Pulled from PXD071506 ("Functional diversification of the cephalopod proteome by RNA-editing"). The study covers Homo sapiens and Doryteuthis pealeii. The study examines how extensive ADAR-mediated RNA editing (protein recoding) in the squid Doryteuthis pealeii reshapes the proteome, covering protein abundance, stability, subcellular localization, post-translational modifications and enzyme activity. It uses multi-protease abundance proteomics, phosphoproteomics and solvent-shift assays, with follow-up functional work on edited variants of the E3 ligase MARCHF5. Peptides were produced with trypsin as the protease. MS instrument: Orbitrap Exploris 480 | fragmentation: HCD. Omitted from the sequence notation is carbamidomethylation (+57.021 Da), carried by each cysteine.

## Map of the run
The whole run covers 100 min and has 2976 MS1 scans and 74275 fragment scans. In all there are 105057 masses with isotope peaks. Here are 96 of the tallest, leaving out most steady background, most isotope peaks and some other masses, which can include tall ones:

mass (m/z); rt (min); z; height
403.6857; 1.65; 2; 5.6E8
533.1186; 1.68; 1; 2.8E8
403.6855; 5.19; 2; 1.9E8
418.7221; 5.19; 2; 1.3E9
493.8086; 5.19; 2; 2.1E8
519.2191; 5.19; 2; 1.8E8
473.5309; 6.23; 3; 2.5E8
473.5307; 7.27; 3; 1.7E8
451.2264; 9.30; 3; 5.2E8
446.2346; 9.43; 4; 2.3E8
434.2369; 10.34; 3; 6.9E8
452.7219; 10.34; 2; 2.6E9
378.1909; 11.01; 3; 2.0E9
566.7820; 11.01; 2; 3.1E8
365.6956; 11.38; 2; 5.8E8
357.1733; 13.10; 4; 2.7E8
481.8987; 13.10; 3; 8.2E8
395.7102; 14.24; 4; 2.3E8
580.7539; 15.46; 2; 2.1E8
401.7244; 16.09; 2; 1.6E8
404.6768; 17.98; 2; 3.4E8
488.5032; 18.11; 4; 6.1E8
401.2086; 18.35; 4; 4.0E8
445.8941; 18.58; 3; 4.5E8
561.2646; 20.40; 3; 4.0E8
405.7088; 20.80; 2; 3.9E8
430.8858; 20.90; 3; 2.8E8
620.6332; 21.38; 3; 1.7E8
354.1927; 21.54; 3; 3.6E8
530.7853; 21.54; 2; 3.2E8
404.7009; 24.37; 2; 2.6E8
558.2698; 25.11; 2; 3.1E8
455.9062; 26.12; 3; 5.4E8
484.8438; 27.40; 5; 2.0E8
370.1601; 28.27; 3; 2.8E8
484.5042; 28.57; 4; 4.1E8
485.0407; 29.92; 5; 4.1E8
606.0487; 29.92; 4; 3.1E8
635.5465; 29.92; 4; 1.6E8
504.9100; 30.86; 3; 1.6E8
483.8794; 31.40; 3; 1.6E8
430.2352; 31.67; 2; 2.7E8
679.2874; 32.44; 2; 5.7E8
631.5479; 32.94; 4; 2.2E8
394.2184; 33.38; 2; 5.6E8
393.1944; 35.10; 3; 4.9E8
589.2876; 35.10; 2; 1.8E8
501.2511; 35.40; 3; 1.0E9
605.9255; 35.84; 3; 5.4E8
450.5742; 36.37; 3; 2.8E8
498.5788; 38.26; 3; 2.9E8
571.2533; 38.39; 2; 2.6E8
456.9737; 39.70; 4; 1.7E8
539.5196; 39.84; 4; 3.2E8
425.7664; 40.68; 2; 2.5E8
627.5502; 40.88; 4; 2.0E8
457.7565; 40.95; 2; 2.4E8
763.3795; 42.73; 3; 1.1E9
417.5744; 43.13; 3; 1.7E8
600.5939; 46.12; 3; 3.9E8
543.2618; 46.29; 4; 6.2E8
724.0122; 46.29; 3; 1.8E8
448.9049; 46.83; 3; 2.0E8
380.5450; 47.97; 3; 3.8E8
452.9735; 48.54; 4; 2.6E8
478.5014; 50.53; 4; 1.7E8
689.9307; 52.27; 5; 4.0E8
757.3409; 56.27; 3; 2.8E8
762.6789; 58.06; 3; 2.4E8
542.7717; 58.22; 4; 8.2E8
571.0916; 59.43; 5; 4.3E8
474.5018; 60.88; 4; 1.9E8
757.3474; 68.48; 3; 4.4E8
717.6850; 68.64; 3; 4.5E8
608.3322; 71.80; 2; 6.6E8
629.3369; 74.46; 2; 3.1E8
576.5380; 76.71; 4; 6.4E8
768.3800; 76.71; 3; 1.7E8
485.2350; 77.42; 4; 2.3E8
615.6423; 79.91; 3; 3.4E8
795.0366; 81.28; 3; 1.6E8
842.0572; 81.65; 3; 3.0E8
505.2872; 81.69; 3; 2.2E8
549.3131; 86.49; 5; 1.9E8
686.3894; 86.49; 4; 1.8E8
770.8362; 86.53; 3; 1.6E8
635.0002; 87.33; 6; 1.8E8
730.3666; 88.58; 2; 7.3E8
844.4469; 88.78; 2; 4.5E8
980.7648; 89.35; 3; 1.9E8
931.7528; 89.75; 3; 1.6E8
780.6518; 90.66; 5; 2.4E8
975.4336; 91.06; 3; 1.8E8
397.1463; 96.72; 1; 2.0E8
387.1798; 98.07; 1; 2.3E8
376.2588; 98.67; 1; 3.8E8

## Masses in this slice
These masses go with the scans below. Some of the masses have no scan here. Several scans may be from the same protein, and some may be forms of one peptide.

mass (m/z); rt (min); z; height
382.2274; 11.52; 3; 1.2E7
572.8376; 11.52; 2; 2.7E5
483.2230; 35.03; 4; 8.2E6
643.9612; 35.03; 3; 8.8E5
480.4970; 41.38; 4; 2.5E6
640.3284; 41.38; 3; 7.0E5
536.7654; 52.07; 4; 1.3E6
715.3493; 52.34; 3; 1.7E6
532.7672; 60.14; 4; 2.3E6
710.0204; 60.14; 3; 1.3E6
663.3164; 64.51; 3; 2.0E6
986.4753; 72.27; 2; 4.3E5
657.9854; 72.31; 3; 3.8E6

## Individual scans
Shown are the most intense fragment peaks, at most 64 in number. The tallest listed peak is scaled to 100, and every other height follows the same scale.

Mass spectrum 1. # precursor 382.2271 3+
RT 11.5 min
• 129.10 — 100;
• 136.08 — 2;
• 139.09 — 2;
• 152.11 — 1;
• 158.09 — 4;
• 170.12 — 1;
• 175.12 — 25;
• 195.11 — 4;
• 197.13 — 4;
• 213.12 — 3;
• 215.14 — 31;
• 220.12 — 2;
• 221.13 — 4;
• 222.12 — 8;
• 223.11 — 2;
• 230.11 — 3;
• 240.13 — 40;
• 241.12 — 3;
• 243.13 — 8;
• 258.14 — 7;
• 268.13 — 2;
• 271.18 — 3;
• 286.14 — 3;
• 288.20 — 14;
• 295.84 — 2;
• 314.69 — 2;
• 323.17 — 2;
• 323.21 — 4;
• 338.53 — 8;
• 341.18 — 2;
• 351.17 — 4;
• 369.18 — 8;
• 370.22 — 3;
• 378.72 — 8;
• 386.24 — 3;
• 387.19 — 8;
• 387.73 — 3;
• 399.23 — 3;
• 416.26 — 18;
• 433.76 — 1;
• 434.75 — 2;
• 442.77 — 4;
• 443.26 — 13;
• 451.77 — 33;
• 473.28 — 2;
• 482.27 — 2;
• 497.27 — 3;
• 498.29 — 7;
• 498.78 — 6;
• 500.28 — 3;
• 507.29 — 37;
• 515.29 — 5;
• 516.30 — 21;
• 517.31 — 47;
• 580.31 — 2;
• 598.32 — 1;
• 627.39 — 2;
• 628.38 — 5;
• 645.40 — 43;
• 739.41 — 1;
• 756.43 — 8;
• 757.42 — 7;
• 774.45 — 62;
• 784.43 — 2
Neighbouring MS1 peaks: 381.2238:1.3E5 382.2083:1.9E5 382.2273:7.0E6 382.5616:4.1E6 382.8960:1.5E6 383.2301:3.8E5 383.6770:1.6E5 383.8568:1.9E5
Ion assignments: 158.09 y1-NH3+; 175.12 y1+; 215.14 a2+; 230.11 int. TQ; 240.13 int. EK-H2O; 243.13 b2+; 258.14 int. EK; 271.18 y2-NH3+; 288.20 y2+; 314.69 b5++; 323.21 y5++; 378.72 y6-H2O++; 386.24 int. KEK; 387.73 y6++; 399.23 y3-NH3+; 416.26 y3+; 442.77 y7-H2O++; 443.26 y7-NH3++; 451.77 y7++; 500.28 b4+; 507.29 y8-H2O++; 516.30 y8++; 517.31 y4+; 627.39 y5-H2O+; 645.40 y5+; 756.43 y6-H2O+; 757.42 y6-NH3+; 774.45 y6+
Best hit: LEKEKTQLR - secure
Protein: Myosin heavy chain isoform C (MYH, G4V4Y8, Doryteuthis pealeii)

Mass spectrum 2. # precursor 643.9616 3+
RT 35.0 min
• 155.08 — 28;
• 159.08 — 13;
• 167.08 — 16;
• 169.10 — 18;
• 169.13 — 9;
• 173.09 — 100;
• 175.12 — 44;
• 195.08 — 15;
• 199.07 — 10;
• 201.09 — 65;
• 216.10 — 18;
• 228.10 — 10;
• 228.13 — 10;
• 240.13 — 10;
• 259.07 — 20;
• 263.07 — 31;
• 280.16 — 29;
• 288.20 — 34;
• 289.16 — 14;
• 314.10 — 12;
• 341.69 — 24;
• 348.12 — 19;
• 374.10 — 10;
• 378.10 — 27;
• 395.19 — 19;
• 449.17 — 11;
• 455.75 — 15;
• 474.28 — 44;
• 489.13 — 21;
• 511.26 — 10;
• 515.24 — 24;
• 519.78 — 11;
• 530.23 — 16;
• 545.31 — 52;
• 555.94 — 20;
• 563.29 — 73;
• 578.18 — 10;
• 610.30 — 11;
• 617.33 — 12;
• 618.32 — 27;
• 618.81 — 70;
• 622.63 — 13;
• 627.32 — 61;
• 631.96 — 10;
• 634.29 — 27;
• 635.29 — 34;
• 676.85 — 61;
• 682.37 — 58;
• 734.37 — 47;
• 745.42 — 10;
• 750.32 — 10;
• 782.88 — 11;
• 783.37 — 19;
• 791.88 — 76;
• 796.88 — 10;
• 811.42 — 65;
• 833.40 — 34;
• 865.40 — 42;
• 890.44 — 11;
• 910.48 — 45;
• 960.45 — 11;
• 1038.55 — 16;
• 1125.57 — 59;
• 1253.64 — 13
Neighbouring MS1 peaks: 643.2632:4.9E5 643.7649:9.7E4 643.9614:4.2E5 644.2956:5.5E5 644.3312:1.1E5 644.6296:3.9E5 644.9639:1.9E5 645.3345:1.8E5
Ion assignments: 173.09 a2+; 175.12 y1+; 201.09 b2+; 216.10 int. QS; 228.13 int. VQ; 263.07 int. M[Oxidation]D; 289.16 y2+; 341.69 y6++; 348.12 b3+; 378.10 int. M[Oxidation]DD; 455.75 y8++; 474.28 y4+; 511.26 y9-NH3++; 519.78 y9++; 545.31 y5+; 563.29 y10++; 578.18 b5+; 618.32 y11-H2O++; 618.81 y11-NH3++; 622.63 p-CH4SO+++; 627.32 y11++; 676.85 y12++; 682.37 y6+; 734.37 y13++; 782.88 y14-H2O++; 783.37 y14-NH3++; 791.88 y14++; 811.42 y7+; 833.40 y15-CH4SO++; 865.40 y15++; 910.48 y8+; 1038.55 y9+; 1125.57 y10+; 1253.64 y11+
Best hit: AEM[Oxidation]DDVQSQVEHAGKNR - secure
Protein: Myosin heavy chain isoform C (MYH, G4V4Y8, Doryteuthis pealeii)

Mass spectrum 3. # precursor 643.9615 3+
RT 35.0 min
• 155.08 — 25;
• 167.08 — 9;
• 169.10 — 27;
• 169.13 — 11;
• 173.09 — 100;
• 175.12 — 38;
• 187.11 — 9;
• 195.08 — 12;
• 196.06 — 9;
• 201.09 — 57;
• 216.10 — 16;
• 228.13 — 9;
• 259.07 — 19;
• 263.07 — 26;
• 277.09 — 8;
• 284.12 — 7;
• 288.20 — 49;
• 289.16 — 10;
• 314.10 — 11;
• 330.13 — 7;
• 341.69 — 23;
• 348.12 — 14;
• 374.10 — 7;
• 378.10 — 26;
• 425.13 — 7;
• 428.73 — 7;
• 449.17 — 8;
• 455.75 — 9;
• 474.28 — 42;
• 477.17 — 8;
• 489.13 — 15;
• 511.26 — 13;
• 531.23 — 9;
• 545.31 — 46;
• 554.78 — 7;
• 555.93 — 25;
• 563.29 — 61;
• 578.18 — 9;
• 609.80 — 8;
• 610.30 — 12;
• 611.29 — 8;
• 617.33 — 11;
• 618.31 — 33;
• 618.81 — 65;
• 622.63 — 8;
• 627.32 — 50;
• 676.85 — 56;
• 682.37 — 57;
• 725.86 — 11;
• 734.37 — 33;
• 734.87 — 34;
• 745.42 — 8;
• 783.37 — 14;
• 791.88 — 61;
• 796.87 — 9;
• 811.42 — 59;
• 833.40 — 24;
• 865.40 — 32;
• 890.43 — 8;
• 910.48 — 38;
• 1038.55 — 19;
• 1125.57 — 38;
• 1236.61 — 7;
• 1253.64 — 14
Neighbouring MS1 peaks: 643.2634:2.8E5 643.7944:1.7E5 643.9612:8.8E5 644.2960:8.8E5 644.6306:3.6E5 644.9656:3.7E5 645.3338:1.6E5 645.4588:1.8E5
Same precursor as scan 2 and at about the same time. The peaks in common include scan 2's y10+, y10++, y11+, y11++, y12++, y13++, y14++ and y15++.
Ion assignments: 173.09 a2+; 175.12 y1+; 201.09 b2+; 216.10 int. QS; 228.13 int. VQ; 259.07 int. EM[Oxidation]-H2O; 263.07 int. M[Oxidation]D; 277.09 int. EM[Oxidation]; 284.12 b3-CH4SO+; 289.16 y2+; 330.13 int. DDV; 341.69 y6++; 348.12 b3+; 378.10 int. M[Oxidation]DD; 455.75 y8++; 474.28 y4+; 477.17 int. M[Oxidation]DDV; 511.26 y9-NH3++; 545.31 y5+; 563.29 y10++; 578.18 b5+; 618.31 y11-H2O++; 618.81 y11-NH3++; 622.63 p-CH4SO+++; 627.32 y11++; 676.85 y12++; 682.37 y6+; 734.37 y13++; 734.87 y13++ isotope; 783.37 y14-NH3++; 791.88 y14++; 811.42 y7+; 833.40 y15-CH4SO++; 865.40 y15++; 910.48 y8+; 1038.55 y9+; 1125.57 y10+; 1236.61 y11-NH3+; 1253.64 y11+
Best hit: AEM[Oxidation]DDVQSQVEHAGKNR - secure
Protein: Myosin heavy chain isoform C (MYH, G4V4Y8, Doryteuthis pealeii)

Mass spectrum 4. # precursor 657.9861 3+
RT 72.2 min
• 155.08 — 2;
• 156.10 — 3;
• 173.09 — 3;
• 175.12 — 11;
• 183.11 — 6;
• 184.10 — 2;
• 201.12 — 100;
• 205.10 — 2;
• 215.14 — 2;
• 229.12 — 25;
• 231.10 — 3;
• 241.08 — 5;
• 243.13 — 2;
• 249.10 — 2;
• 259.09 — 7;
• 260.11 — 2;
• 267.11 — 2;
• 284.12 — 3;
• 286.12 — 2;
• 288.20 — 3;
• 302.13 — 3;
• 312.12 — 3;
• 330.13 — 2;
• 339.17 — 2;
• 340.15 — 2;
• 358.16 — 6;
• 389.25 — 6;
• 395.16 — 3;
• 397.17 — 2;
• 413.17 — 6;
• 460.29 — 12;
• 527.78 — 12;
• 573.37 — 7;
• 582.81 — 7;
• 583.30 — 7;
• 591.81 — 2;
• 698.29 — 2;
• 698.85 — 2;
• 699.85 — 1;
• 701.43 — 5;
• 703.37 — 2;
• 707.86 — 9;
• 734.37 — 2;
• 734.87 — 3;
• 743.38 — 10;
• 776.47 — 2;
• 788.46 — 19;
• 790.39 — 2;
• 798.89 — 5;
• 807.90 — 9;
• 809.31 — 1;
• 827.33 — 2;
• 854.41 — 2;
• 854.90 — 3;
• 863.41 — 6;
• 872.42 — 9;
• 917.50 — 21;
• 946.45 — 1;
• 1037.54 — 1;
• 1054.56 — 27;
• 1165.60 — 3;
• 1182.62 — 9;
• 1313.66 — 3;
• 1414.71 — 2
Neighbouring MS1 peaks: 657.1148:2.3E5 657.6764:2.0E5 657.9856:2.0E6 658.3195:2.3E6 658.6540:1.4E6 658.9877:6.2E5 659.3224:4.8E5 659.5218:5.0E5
Ion assignments: 155.08 int. AT-H2O; 173.09 int. AT; 175.12 y1+; 201.12 a2+; 215.14 int. TL; 229.12 b2+; 231.10 int. EE-CO; 241.08 int. EE-H2O; 243.13 int. LE; 249.10 int. HE-H2O; 259.09 int. EE; 260.11 int. MQ; 267.11 int. HE; 284.12 int. EAT-H2O; 288.20 y2+; 302.13 int. EAT; 312.12 int. EEA-H2O; 330.13 int. EEA; 340.15 b3-H2O+; 358.16 b3+; 389.25 y3+; 397.17 int. MQH; 460.29 y4+; 527.78 y9++; 573.37 y5+; 582.81 y10-H2O++; 583.30 y10-NH3++; 591.81 y10++; 698.85 y12-H2O++; 701.43 y6+; 707.86 y12++; 734.37 y13-H2O++; 734.87 y13-NH3++; 743.38 y13++; 788.46 y7+; 798.89 y14-H2O++; 807.90 y14++; 863.41 y15-H2O++; 872.42 y15++; 917.50 y8+; 1037.54 y9-NH3+; 1054.56 y9+; 1165.60 y10-NH3+; 1182.62 y10+; 1313.66 y11+; 1414.71 y12+
Best hit: DLEEATMQHESQIATLR - secure
Protein: Myosin heavy chain isoform C (MYH, G4V4Y8, Doryteuthis pealeii)

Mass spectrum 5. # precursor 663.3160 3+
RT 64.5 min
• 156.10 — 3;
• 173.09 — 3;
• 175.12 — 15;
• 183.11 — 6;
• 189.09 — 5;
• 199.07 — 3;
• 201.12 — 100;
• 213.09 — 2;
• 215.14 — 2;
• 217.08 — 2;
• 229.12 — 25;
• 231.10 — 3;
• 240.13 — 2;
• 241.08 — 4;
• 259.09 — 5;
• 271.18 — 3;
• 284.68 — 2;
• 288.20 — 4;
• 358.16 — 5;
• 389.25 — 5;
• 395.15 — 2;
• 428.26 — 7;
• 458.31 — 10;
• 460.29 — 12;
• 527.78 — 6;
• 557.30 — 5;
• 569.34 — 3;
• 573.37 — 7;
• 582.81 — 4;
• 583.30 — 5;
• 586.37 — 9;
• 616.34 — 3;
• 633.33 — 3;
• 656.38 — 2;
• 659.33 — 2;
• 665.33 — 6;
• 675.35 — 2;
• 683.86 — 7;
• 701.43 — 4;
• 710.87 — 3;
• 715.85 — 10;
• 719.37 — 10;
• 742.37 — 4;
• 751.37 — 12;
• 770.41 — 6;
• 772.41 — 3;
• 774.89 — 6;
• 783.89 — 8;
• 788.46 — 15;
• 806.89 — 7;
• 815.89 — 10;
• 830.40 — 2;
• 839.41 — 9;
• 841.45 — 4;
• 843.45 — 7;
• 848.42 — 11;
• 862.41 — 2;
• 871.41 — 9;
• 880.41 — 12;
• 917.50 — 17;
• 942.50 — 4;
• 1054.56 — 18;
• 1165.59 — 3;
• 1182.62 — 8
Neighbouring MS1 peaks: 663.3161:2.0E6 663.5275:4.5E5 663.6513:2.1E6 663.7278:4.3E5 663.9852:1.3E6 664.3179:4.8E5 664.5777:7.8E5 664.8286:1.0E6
Relative to scan 4, this peptide measures about 15.99 Da heavier. Shared peaks include scan 4's y4+, y5+, y6+, y7+, y8+, y9+, y9++ and y10+. Moved by the same mass, divided by the ion's charge: scan 4's y12++ to 715.85, y13++ to 751.37, y14++ to 815.89, y15++ to 880.41.
Ion assignments: 173.09 int. AT; 175.12 y1+; 189.09 int. ES-CO; 199.07 int. ES-H2O; 201.12 a2+; 215.14 int. TL; 217.08 int. ES; 229.12 b2+; 231.10 int. EE-CO; 241.08 int. EE-H2O; 259.09 int. EE; 271.18 y2-NH3+; 288.20 y2+; 358.16 b3+; 389.25 y3+; 460.29 y4+; 527.78 y9++; 573.37 y5+; 582.81 y10-H2O++; 583.30 y10-NH3++; 633.33 y11-CH4SO++; 665.33 y11++; 683.86 y12-CH4SO++; 701.43 y6+; 715.85 y12++; 719.37 y13-CH4SO++; 742.37 y13-H2O++; 751.37 y13++; 783.89 y14-CH4SO++; 788.46 y7+; 806.89 y14-H2O++; 815.89 y14++; 848.42 y15-CH4SO++; 871.41 y15-H2O++; 880.41 y15++; 917.50 y8+; 1054.56 y9+; 1165.59 y10-NH3+; 1182.62 y10+
Best hit: DLEEATM[Oxidation]QHESQIATLR - secure
Protein: Myosin heavy chain isoform C (MYH, G4V4Y8, Doryteuthis pealeii)
Likely interfering peptide: KAAADTTLAMATANVEPVGR, charge 3, m/z 663.01; its peaks: 428.26 y4+; 557.30 y5+; 659.33 b7+; 770.41 y7+; 772.41 b8+; 841.45 y8+; 843.45 b9+; 942.50 y9+

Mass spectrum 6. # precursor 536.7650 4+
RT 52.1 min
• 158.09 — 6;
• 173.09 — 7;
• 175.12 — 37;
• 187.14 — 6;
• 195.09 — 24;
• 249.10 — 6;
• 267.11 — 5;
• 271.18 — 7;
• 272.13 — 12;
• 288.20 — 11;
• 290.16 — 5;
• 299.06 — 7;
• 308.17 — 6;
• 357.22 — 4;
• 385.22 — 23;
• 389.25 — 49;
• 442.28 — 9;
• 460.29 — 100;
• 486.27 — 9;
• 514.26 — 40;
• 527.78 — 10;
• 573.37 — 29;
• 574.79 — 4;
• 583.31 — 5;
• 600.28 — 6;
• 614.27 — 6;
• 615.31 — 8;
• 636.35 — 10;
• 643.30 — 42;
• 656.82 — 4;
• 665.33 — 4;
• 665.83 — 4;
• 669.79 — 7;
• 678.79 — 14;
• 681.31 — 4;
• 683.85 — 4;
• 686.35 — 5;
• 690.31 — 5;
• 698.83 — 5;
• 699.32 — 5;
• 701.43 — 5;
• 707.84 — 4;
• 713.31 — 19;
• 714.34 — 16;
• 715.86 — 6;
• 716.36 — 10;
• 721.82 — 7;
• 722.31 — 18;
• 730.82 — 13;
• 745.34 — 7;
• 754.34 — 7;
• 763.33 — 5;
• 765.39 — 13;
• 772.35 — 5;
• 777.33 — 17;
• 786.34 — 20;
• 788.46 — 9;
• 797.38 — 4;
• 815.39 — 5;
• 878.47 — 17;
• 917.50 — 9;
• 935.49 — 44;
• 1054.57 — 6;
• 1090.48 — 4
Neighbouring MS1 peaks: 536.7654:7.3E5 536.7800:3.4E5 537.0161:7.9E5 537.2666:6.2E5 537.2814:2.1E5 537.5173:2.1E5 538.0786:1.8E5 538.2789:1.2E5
Relative to scan 5, the neutral mass is about 156.10 Da heavier. Recurring here: scan 5's y4+, y5+, y6+, y7+, y8+, y9+, y11++ and y12++. Moved by the same mass: that scan's b2+ to 385.22 (b3+ here), b3+ to 514.26 (b4+ here).
Ion assignments: 158.09 y1-NH3+; 173.09 int. AT; 175.12 y1+; 249.10 int. HE-H2O; 267.11 int. HE; 271.18 y2-NH3+; 272.13 b2+; 288.20 y2+; 357.22 a3+; 385.22 b3+; 389.25 y3+; 442.28 y4-H2O+; 460.29 y4+; 486.27 a4+; 514.26 b4+; 573.37 y5+; 583.31 y10-NH3++; 614.27 b10++; 643.30 b5+; 656.82 y11-NH3++; 665.33 y11++; 665.83 y11++ isotope; 669.79 b11-H2O++; 678.79 b11++; 683.85 y12-CH4SO++; 686.35 a6+; 701.43 y6+; 713.31 b12-H2O++; 714.34 b6+; 715.86 y12++; 716.36 y12++ isotope; 722.31 b12++; 777.33 b13-H2O++; 786.34 b13++; 788.46 y7+; 797.38 b7-H2O+; 815.39 b7+; 917.50 y8+; 1054.57 y9+; 1090.48 b9+
Best hit: RDLEEATM[Oxidation]QHESQIATLR - secure
Protein: Myosin heavy chain isoform C (MYH, G4V4Y8, Doryteuthis pealeii)

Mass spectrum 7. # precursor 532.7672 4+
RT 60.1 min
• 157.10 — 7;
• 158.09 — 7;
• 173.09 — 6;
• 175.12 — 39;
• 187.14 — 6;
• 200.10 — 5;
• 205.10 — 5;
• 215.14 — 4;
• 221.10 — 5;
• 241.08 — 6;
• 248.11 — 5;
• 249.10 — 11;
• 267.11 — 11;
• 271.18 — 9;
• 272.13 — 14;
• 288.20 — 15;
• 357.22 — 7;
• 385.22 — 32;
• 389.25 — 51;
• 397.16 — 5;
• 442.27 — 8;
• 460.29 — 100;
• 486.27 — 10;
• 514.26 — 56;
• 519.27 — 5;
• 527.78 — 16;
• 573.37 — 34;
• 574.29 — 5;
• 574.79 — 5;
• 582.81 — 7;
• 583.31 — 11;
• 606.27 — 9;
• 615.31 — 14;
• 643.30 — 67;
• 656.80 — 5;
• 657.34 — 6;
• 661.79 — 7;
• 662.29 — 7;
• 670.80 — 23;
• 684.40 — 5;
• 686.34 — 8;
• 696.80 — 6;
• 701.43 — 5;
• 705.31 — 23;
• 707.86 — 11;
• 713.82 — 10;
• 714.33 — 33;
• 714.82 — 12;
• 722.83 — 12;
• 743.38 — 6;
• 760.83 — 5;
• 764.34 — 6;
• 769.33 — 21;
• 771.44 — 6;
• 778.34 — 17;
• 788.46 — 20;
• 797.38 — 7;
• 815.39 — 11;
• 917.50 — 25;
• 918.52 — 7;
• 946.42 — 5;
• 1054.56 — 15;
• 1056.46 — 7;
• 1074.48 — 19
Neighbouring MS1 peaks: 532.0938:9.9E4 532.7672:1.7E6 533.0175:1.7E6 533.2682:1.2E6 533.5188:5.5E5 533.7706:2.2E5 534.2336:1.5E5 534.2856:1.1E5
Relative to scan 6, this peptide measures about 15.99 Da lighter. Shared peaks include that scan's y2+, y3+, y4+, y5+, y6+, y7+, y8+ and y9+. Moved by the same mass, divided by the ion's charge: scan 6's b9+ to 1074.48, b10++ to 606.27, b11++ to 670.80, b13++ to 778.34, y12++ to 707.86.
Ion assignments: 158.09 y1-NH3+; 173.09 int. AT; 175.12 y1+; 187.14 int. TL-CO; 215.14 int. TL; 249.10 int. HE-H2O; 267.11 int. HE; 271.18 y2-NH3+; 272.13 b2+; 288.20 y2+; 357.22 a3+; 385.22 b3+; 389.25 y3+; 397.16 int. MQH; 442.27 y4-H2O+; 460.29 y4+; 486.27 a4+; 514.26 b4+; 519.27 y9-NH3++; 527.78 y9++; 573.37 y5+; 582.81 y10-H2O++; 606.27 b10++; 615.31 a5+; 643.30 b5+; 661.79 b11-H2O++; 662.29 b11-NH3++; 670.80 b11++; 684.40 y6-NH3+; 686.34 a6+; 701.43 y6+; 705.31 b12-H2O++; 707.86 y12++; 714.33 b6+; 743.38 y13++; 769.33 b13-H2O++; 771.44 y7-NH3+; 778.34 b13++; 788.46 y7+; 797.38 b7-H2O+; 815.39 b7+; 917.50 y8+; 946.42 b8+; 1054.56 y9+; 1074.48 b9+
Best hit: RDLEEATMQHESQIATLR - secure
Protein: Myosin heavy chain isoform C (MYH, G4V4Y8, Doryteuthis pealeii)

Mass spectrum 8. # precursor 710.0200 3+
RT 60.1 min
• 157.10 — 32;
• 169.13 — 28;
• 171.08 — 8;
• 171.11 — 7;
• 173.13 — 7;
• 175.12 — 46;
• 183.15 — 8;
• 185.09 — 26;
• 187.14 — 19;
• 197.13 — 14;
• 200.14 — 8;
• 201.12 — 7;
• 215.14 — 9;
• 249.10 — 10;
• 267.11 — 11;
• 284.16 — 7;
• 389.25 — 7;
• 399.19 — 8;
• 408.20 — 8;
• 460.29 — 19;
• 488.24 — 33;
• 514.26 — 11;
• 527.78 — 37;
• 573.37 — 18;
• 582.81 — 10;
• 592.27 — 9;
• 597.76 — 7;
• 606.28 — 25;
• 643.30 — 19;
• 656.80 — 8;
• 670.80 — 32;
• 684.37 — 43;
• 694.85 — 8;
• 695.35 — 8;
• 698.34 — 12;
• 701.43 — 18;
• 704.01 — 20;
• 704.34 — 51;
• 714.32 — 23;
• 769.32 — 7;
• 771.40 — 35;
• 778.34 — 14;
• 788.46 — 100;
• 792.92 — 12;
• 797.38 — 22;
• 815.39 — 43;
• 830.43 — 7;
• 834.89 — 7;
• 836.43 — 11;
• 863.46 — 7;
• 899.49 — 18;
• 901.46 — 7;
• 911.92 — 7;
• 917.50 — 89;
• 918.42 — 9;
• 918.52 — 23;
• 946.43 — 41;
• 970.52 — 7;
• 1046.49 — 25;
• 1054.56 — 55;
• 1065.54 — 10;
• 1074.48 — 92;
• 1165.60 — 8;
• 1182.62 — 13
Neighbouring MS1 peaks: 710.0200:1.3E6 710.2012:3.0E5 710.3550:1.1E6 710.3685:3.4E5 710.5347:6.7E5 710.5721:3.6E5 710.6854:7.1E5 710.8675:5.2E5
The same neutral mass as scan 7, in a different charge state and at about the same time. The peaks in common include scan 7's y3+, y4+, y5+, y6+, y7+, y8+, y9+ and y9++.
Ion assignments: 175.12 y1+; 187.14 int. TL-CO; 197.13 int. TL-H2O; 215.14 int. TL; 249.10 int. HE-H2O; 267.11 int. HE; 389.25 y3+; 399.19 b7-H2O++; 408.20 b7++; 460.29 y4+; 514.26 b4+; 527.78 y9++; 573.37 y5+; 582.81 y10-H2O++; 597.76 b10-NH3++; 606.28 b10++; 643.30 b5+; 670.80 b11++; 701.43 y6+; 704.01 p-H2O+++; 704.34 p-NH3+++; 778.34 b13++; 788.46 y7+; 797.38 b7-H2O+; 815.39 b7+; 834.89 b14++; 899.49 y8-H2O+; 911.92 b16-H2O++; 917.50 y8+; 946.43 b8+; 1046.49 a9+; 1054.56 y9+; 1074.48 b9+; 1165.60 y10-NH3+; 1182.62 y10+
Best hit: RDLEEATMQHESQIATLR - secure
Protein: Myosin heavy chain isoform C (MYH, G4V4Y8, Doryteuthis pealeii)

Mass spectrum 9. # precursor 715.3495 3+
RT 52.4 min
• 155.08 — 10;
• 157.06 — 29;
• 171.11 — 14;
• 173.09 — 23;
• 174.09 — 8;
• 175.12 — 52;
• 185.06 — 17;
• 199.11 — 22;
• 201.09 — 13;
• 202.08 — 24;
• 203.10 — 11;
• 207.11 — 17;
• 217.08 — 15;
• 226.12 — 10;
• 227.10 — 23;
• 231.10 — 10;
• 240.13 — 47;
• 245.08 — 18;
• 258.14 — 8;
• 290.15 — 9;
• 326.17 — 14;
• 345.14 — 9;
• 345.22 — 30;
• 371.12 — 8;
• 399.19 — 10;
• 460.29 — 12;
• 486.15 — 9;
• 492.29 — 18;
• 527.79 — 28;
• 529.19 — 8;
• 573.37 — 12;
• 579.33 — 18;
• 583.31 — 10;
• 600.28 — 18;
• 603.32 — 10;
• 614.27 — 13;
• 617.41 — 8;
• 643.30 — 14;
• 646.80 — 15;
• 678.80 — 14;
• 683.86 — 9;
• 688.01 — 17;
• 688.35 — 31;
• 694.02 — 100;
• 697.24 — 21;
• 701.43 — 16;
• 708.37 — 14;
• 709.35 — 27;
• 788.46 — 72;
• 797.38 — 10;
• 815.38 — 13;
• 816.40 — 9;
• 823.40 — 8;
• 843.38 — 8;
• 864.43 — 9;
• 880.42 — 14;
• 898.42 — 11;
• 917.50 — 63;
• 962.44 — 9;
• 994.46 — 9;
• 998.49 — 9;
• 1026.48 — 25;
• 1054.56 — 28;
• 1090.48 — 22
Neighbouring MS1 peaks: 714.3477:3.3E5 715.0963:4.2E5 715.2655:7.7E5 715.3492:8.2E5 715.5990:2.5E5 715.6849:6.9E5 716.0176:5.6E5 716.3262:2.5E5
Same neutral mass as scan 6, at another charge and at about the same time. Recurring here: scan 6's b11++, y1+, y4+, y5+, y6+, y7+, y8+ and y9+.
Ion assignments: 175.12 y1+; 345.14 int. ESQ; 399.19 b7-H2O++; 460.29 y4+; 527.79 y9++; 573.37 y5+; 583.31 y10-NH3++; 614.27 b10++; 643.30 b5+; 678.80 b11++; 694.02 p-CH4SO+++; 701.43 y6+; 709.35 p-H2O+++; 788.46 y7+; 797.38 b7-H2O+; 815.38 b7+; 880.42 y15++; 898.42 b8-CH4SO+; 917.50 y8+; 994.46 y17++; 1026.48 b9-CH4SO+; 1054.56 y9+; 1090.48 b9+
Best hit: RDLEEATM[Oxidation]QHESQIATLR - secure
Protein: Myosin heavy chain isoform C (MYH, G4V4Y8, Doryteuthis pealeii)

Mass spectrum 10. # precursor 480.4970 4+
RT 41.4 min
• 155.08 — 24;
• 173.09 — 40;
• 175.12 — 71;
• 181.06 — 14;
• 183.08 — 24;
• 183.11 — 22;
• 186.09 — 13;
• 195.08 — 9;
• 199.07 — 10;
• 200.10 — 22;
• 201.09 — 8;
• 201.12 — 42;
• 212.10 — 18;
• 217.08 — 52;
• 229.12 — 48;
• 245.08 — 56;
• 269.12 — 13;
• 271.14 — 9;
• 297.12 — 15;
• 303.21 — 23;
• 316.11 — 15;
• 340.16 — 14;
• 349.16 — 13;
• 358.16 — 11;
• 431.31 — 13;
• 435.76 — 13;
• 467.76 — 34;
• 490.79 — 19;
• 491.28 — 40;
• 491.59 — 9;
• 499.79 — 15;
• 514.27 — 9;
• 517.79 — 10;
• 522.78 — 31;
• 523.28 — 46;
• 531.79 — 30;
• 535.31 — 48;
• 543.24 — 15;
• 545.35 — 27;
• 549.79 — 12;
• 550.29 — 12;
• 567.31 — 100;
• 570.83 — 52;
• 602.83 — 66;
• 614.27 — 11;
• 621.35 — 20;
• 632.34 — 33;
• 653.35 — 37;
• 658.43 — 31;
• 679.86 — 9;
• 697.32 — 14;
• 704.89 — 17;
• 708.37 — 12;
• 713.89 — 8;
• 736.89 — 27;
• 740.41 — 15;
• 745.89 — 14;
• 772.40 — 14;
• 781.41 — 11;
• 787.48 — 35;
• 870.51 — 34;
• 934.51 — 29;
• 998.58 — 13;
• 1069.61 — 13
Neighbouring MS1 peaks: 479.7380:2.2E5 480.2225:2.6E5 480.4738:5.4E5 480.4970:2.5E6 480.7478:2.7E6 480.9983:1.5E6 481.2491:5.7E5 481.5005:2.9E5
Ion assignments: 155.08 int. AT-H2O; 173.09 int. AT; 175.12 y1+; 183.08 int. EA-H2O; 186.09 int. AGG; 200.10 int. AQ; 201.09 int. EA; 201.12 a2+; 217.08 int. DE-CO; 229.12 b2+; 245.08 int. DE; 271.14 int. AAQ; 303.21 y2+; 316.11 int. DEA; 358.16 b3+; 431.31 y3+; 435.76 y7-CH4SO++; 467.76 y7++; 499.79 y8-CH4SO++; 522.78 y8-H2O++; 523.28 y8-NH3++; 531.79 y8++; 535.31 y9-CH4SO++; 543.24 b6+; 545.35 y4+; 567.31 y9++; 570.83 y10-CH4SO++; 602.83 y10++; 614.27 b7+; 621.35 y11-CH4SO++; 653.35 y11++; 658.43 y5+; 679.86 y12-H2O++; 697.32 b8-H2O+; 708.37 y13-H2O++; 713.89 y14-CH4SO++; 736.89 y14-H2O++; 745.89 y14++; 772.40 y15-H2O++; 781.41 y15++; 787.48 y6+; 870.51 y7-CH4SO+; 934.51 y7+; 998.58 y8-CH4SO+; 1069.61 y9-CH4SO+
Best hit: LDEAGGATAAQM[Oxidation]ELNKKR - secure
Protein: Myosin heavy chain isoform C (MYH, G4V4Y8, Doryteuthis pealeii)

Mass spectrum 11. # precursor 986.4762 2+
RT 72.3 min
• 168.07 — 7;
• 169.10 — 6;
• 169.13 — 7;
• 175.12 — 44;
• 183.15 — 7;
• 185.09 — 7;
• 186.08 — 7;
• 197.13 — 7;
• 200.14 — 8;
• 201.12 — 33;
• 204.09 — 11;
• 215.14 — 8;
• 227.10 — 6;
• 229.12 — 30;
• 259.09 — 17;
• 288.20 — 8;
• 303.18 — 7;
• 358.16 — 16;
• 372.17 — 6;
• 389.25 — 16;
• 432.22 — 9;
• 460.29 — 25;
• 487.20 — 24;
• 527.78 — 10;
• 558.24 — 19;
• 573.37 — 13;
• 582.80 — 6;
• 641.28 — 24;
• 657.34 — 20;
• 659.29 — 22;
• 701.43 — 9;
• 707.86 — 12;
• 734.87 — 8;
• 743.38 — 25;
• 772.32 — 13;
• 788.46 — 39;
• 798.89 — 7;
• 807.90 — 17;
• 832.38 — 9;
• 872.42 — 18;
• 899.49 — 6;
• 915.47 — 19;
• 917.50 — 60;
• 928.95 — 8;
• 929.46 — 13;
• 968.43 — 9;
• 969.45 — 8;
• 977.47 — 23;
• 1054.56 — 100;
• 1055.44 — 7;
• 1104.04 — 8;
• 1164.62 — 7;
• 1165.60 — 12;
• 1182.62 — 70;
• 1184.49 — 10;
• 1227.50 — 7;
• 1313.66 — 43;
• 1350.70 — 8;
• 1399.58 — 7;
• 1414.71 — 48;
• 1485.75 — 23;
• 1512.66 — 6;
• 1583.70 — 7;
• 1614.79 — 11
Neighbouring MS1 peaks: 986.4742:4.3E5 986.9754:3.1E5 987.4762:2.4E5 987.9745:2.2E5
The same neutral mass as scan 4, at another charge and at about the same time. The peaks in common include scan 4's y9++, y10+, y11+, y12+, y12++, y13++, y14++ and y15++.
Ion assignments: 175.12 y1+; 197.13 int. TL-H2O; 201.12 a2+; 215.14 int. TL; 229.12 b2+; 259.09 int. EE; 288.20 y2+; 358.16 b3+; 372.17 int. LEE; 389.25 y3+; 460.29 y4+; 487.20 b4+; 527.78 y9++; 558.24 b5+; 573.37 y5+; 582.80 y10-H2O++; 641.28 b6-H2O+; 657.34 y11++; 659.29 b6+; 701.43 y6+; 707.86 y12++; 734.87 y13-NH3++; 743.38 y13++; 772.32 b7-H2O+; 788.46 y7+; 798.89 y14-H2O++; 807.90 y14++; 872.42 y15++; 899.49 y8-H2O+; 917.50 y8+; 928.95 y16++; 929.46 y16++ isotope; 977.47 p-H2O++; 1054.56 y9+; 1055.44 b9+; 1164.62 y10-H2O+; 1165.60 y10-NH3+; 1182.62 y10+; 1184.49 b10+; 1313.66 y11+; 1399.58 b12+; 1414.71 y12+; 1485.75 y13+; 1512.66 b13+; 1583.70 b14+; 1614.79 y14+
Best hit: DLEEATMQHESQIATLR - secure
Protein: Myosin heavy chain isoform C (MYH, G4V4Y8, Doryteuthis pealeii)

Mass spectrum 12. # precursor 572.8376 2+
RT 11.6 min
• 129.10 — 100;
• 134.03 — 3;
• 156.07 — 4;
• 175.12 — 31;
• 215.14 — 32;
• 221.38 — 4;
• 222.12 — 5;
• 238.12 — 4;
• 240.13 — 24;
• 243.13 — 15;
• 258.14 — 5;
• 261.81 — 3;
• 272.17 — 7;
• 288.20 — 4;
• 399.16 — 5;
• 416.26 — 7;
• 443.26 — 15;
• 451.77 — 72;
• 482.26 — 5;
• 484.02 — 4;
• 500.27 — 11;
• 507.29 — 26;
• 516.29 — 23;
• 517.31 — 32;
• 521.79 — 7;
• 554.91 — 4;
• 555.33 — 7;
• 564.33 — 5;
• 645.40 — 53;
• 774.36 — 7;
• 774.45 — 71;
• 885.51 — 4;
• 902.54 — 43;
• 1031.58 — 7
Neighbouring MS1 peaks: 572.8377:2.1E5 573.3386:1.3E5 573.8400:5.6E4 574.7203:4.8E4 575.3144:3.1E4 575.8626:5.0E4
The same neutral mass as scan 1, in a different charge state and at about the same time. Recurring here: scan 1's y1+, y2+, y3+, y4+, y5+, y6+, y7++ and y8++.
Ion assignments: 175.12 y1+; 215.14 a2+; 240.13 int. EK-H2O; 243.13 b2+; 258.14 int. EK; 288.20 y2+; 416.26 y3+; 443.26 y7-NH3++; 451.77 y7++; 482.26 b4-H2O+; 500.27 b4+; 507.29 y8-H2O++; 516.29 y8++; 517.31 y4+; 645.40 y5+; 774.45 y6+; 885.51 y7-NH3+; 902.54 y7+; 1031.58 y8+
Best hit: LEKEKTQLR - secure
Protein: Myosin heavy chain isoform C (MYH, G4V4Y8, Doryteuthis pealeii)

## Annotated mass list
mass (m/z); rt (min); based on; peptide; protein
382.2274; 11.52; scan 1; LEKEKTQLR; MYH
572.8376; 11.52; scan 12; LEKEKTQLR; MYH
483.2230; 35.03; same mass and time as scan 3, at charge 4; AEM[Oxidation]DDVQSQVEHAGKNR; MYH
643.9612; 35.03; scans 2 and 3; AEM[Oxidation]DDVQSQVEHAGKNR; MYH
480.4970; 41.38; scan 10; LDEAGGATAAQM[Oxidation]ELNKKR; MYH
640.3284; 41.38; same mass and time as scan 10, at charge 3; LDEAGGATAAQM[Oxidation]ELNKKR; MYH
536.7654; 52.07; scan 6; RDLEEATM[Oxidation]QHESQIATLR; MYH
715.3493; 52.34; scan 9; RDLEEATM[Oxidation]QHESQIATLR; MYH
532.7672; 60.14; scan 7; RDLEEATMQHESQIATLR; MYH
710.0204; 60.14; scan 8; RDLEEATMQHESQIATLR; MYH
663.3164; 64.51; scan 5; DLEEATM[Oxidation]QHESQIATLR; MYH
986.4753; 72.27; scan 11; DLEEATMQHESQIATLR; MYH
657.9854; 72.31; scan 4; DLEEATMQHESQIATLR; MYH

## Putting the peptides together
- Scans 1, 2, 3, 4, 5, 6, 7, 8, 9, 10, 11 and 12: 5 peptides of Myosin heavy chain isoform C (MYH, G4V4Y8, Doryteuthis pealeii). These scans cover residues 1150-1167, 1176-1193 and 1217-1242 of its 1948 residues.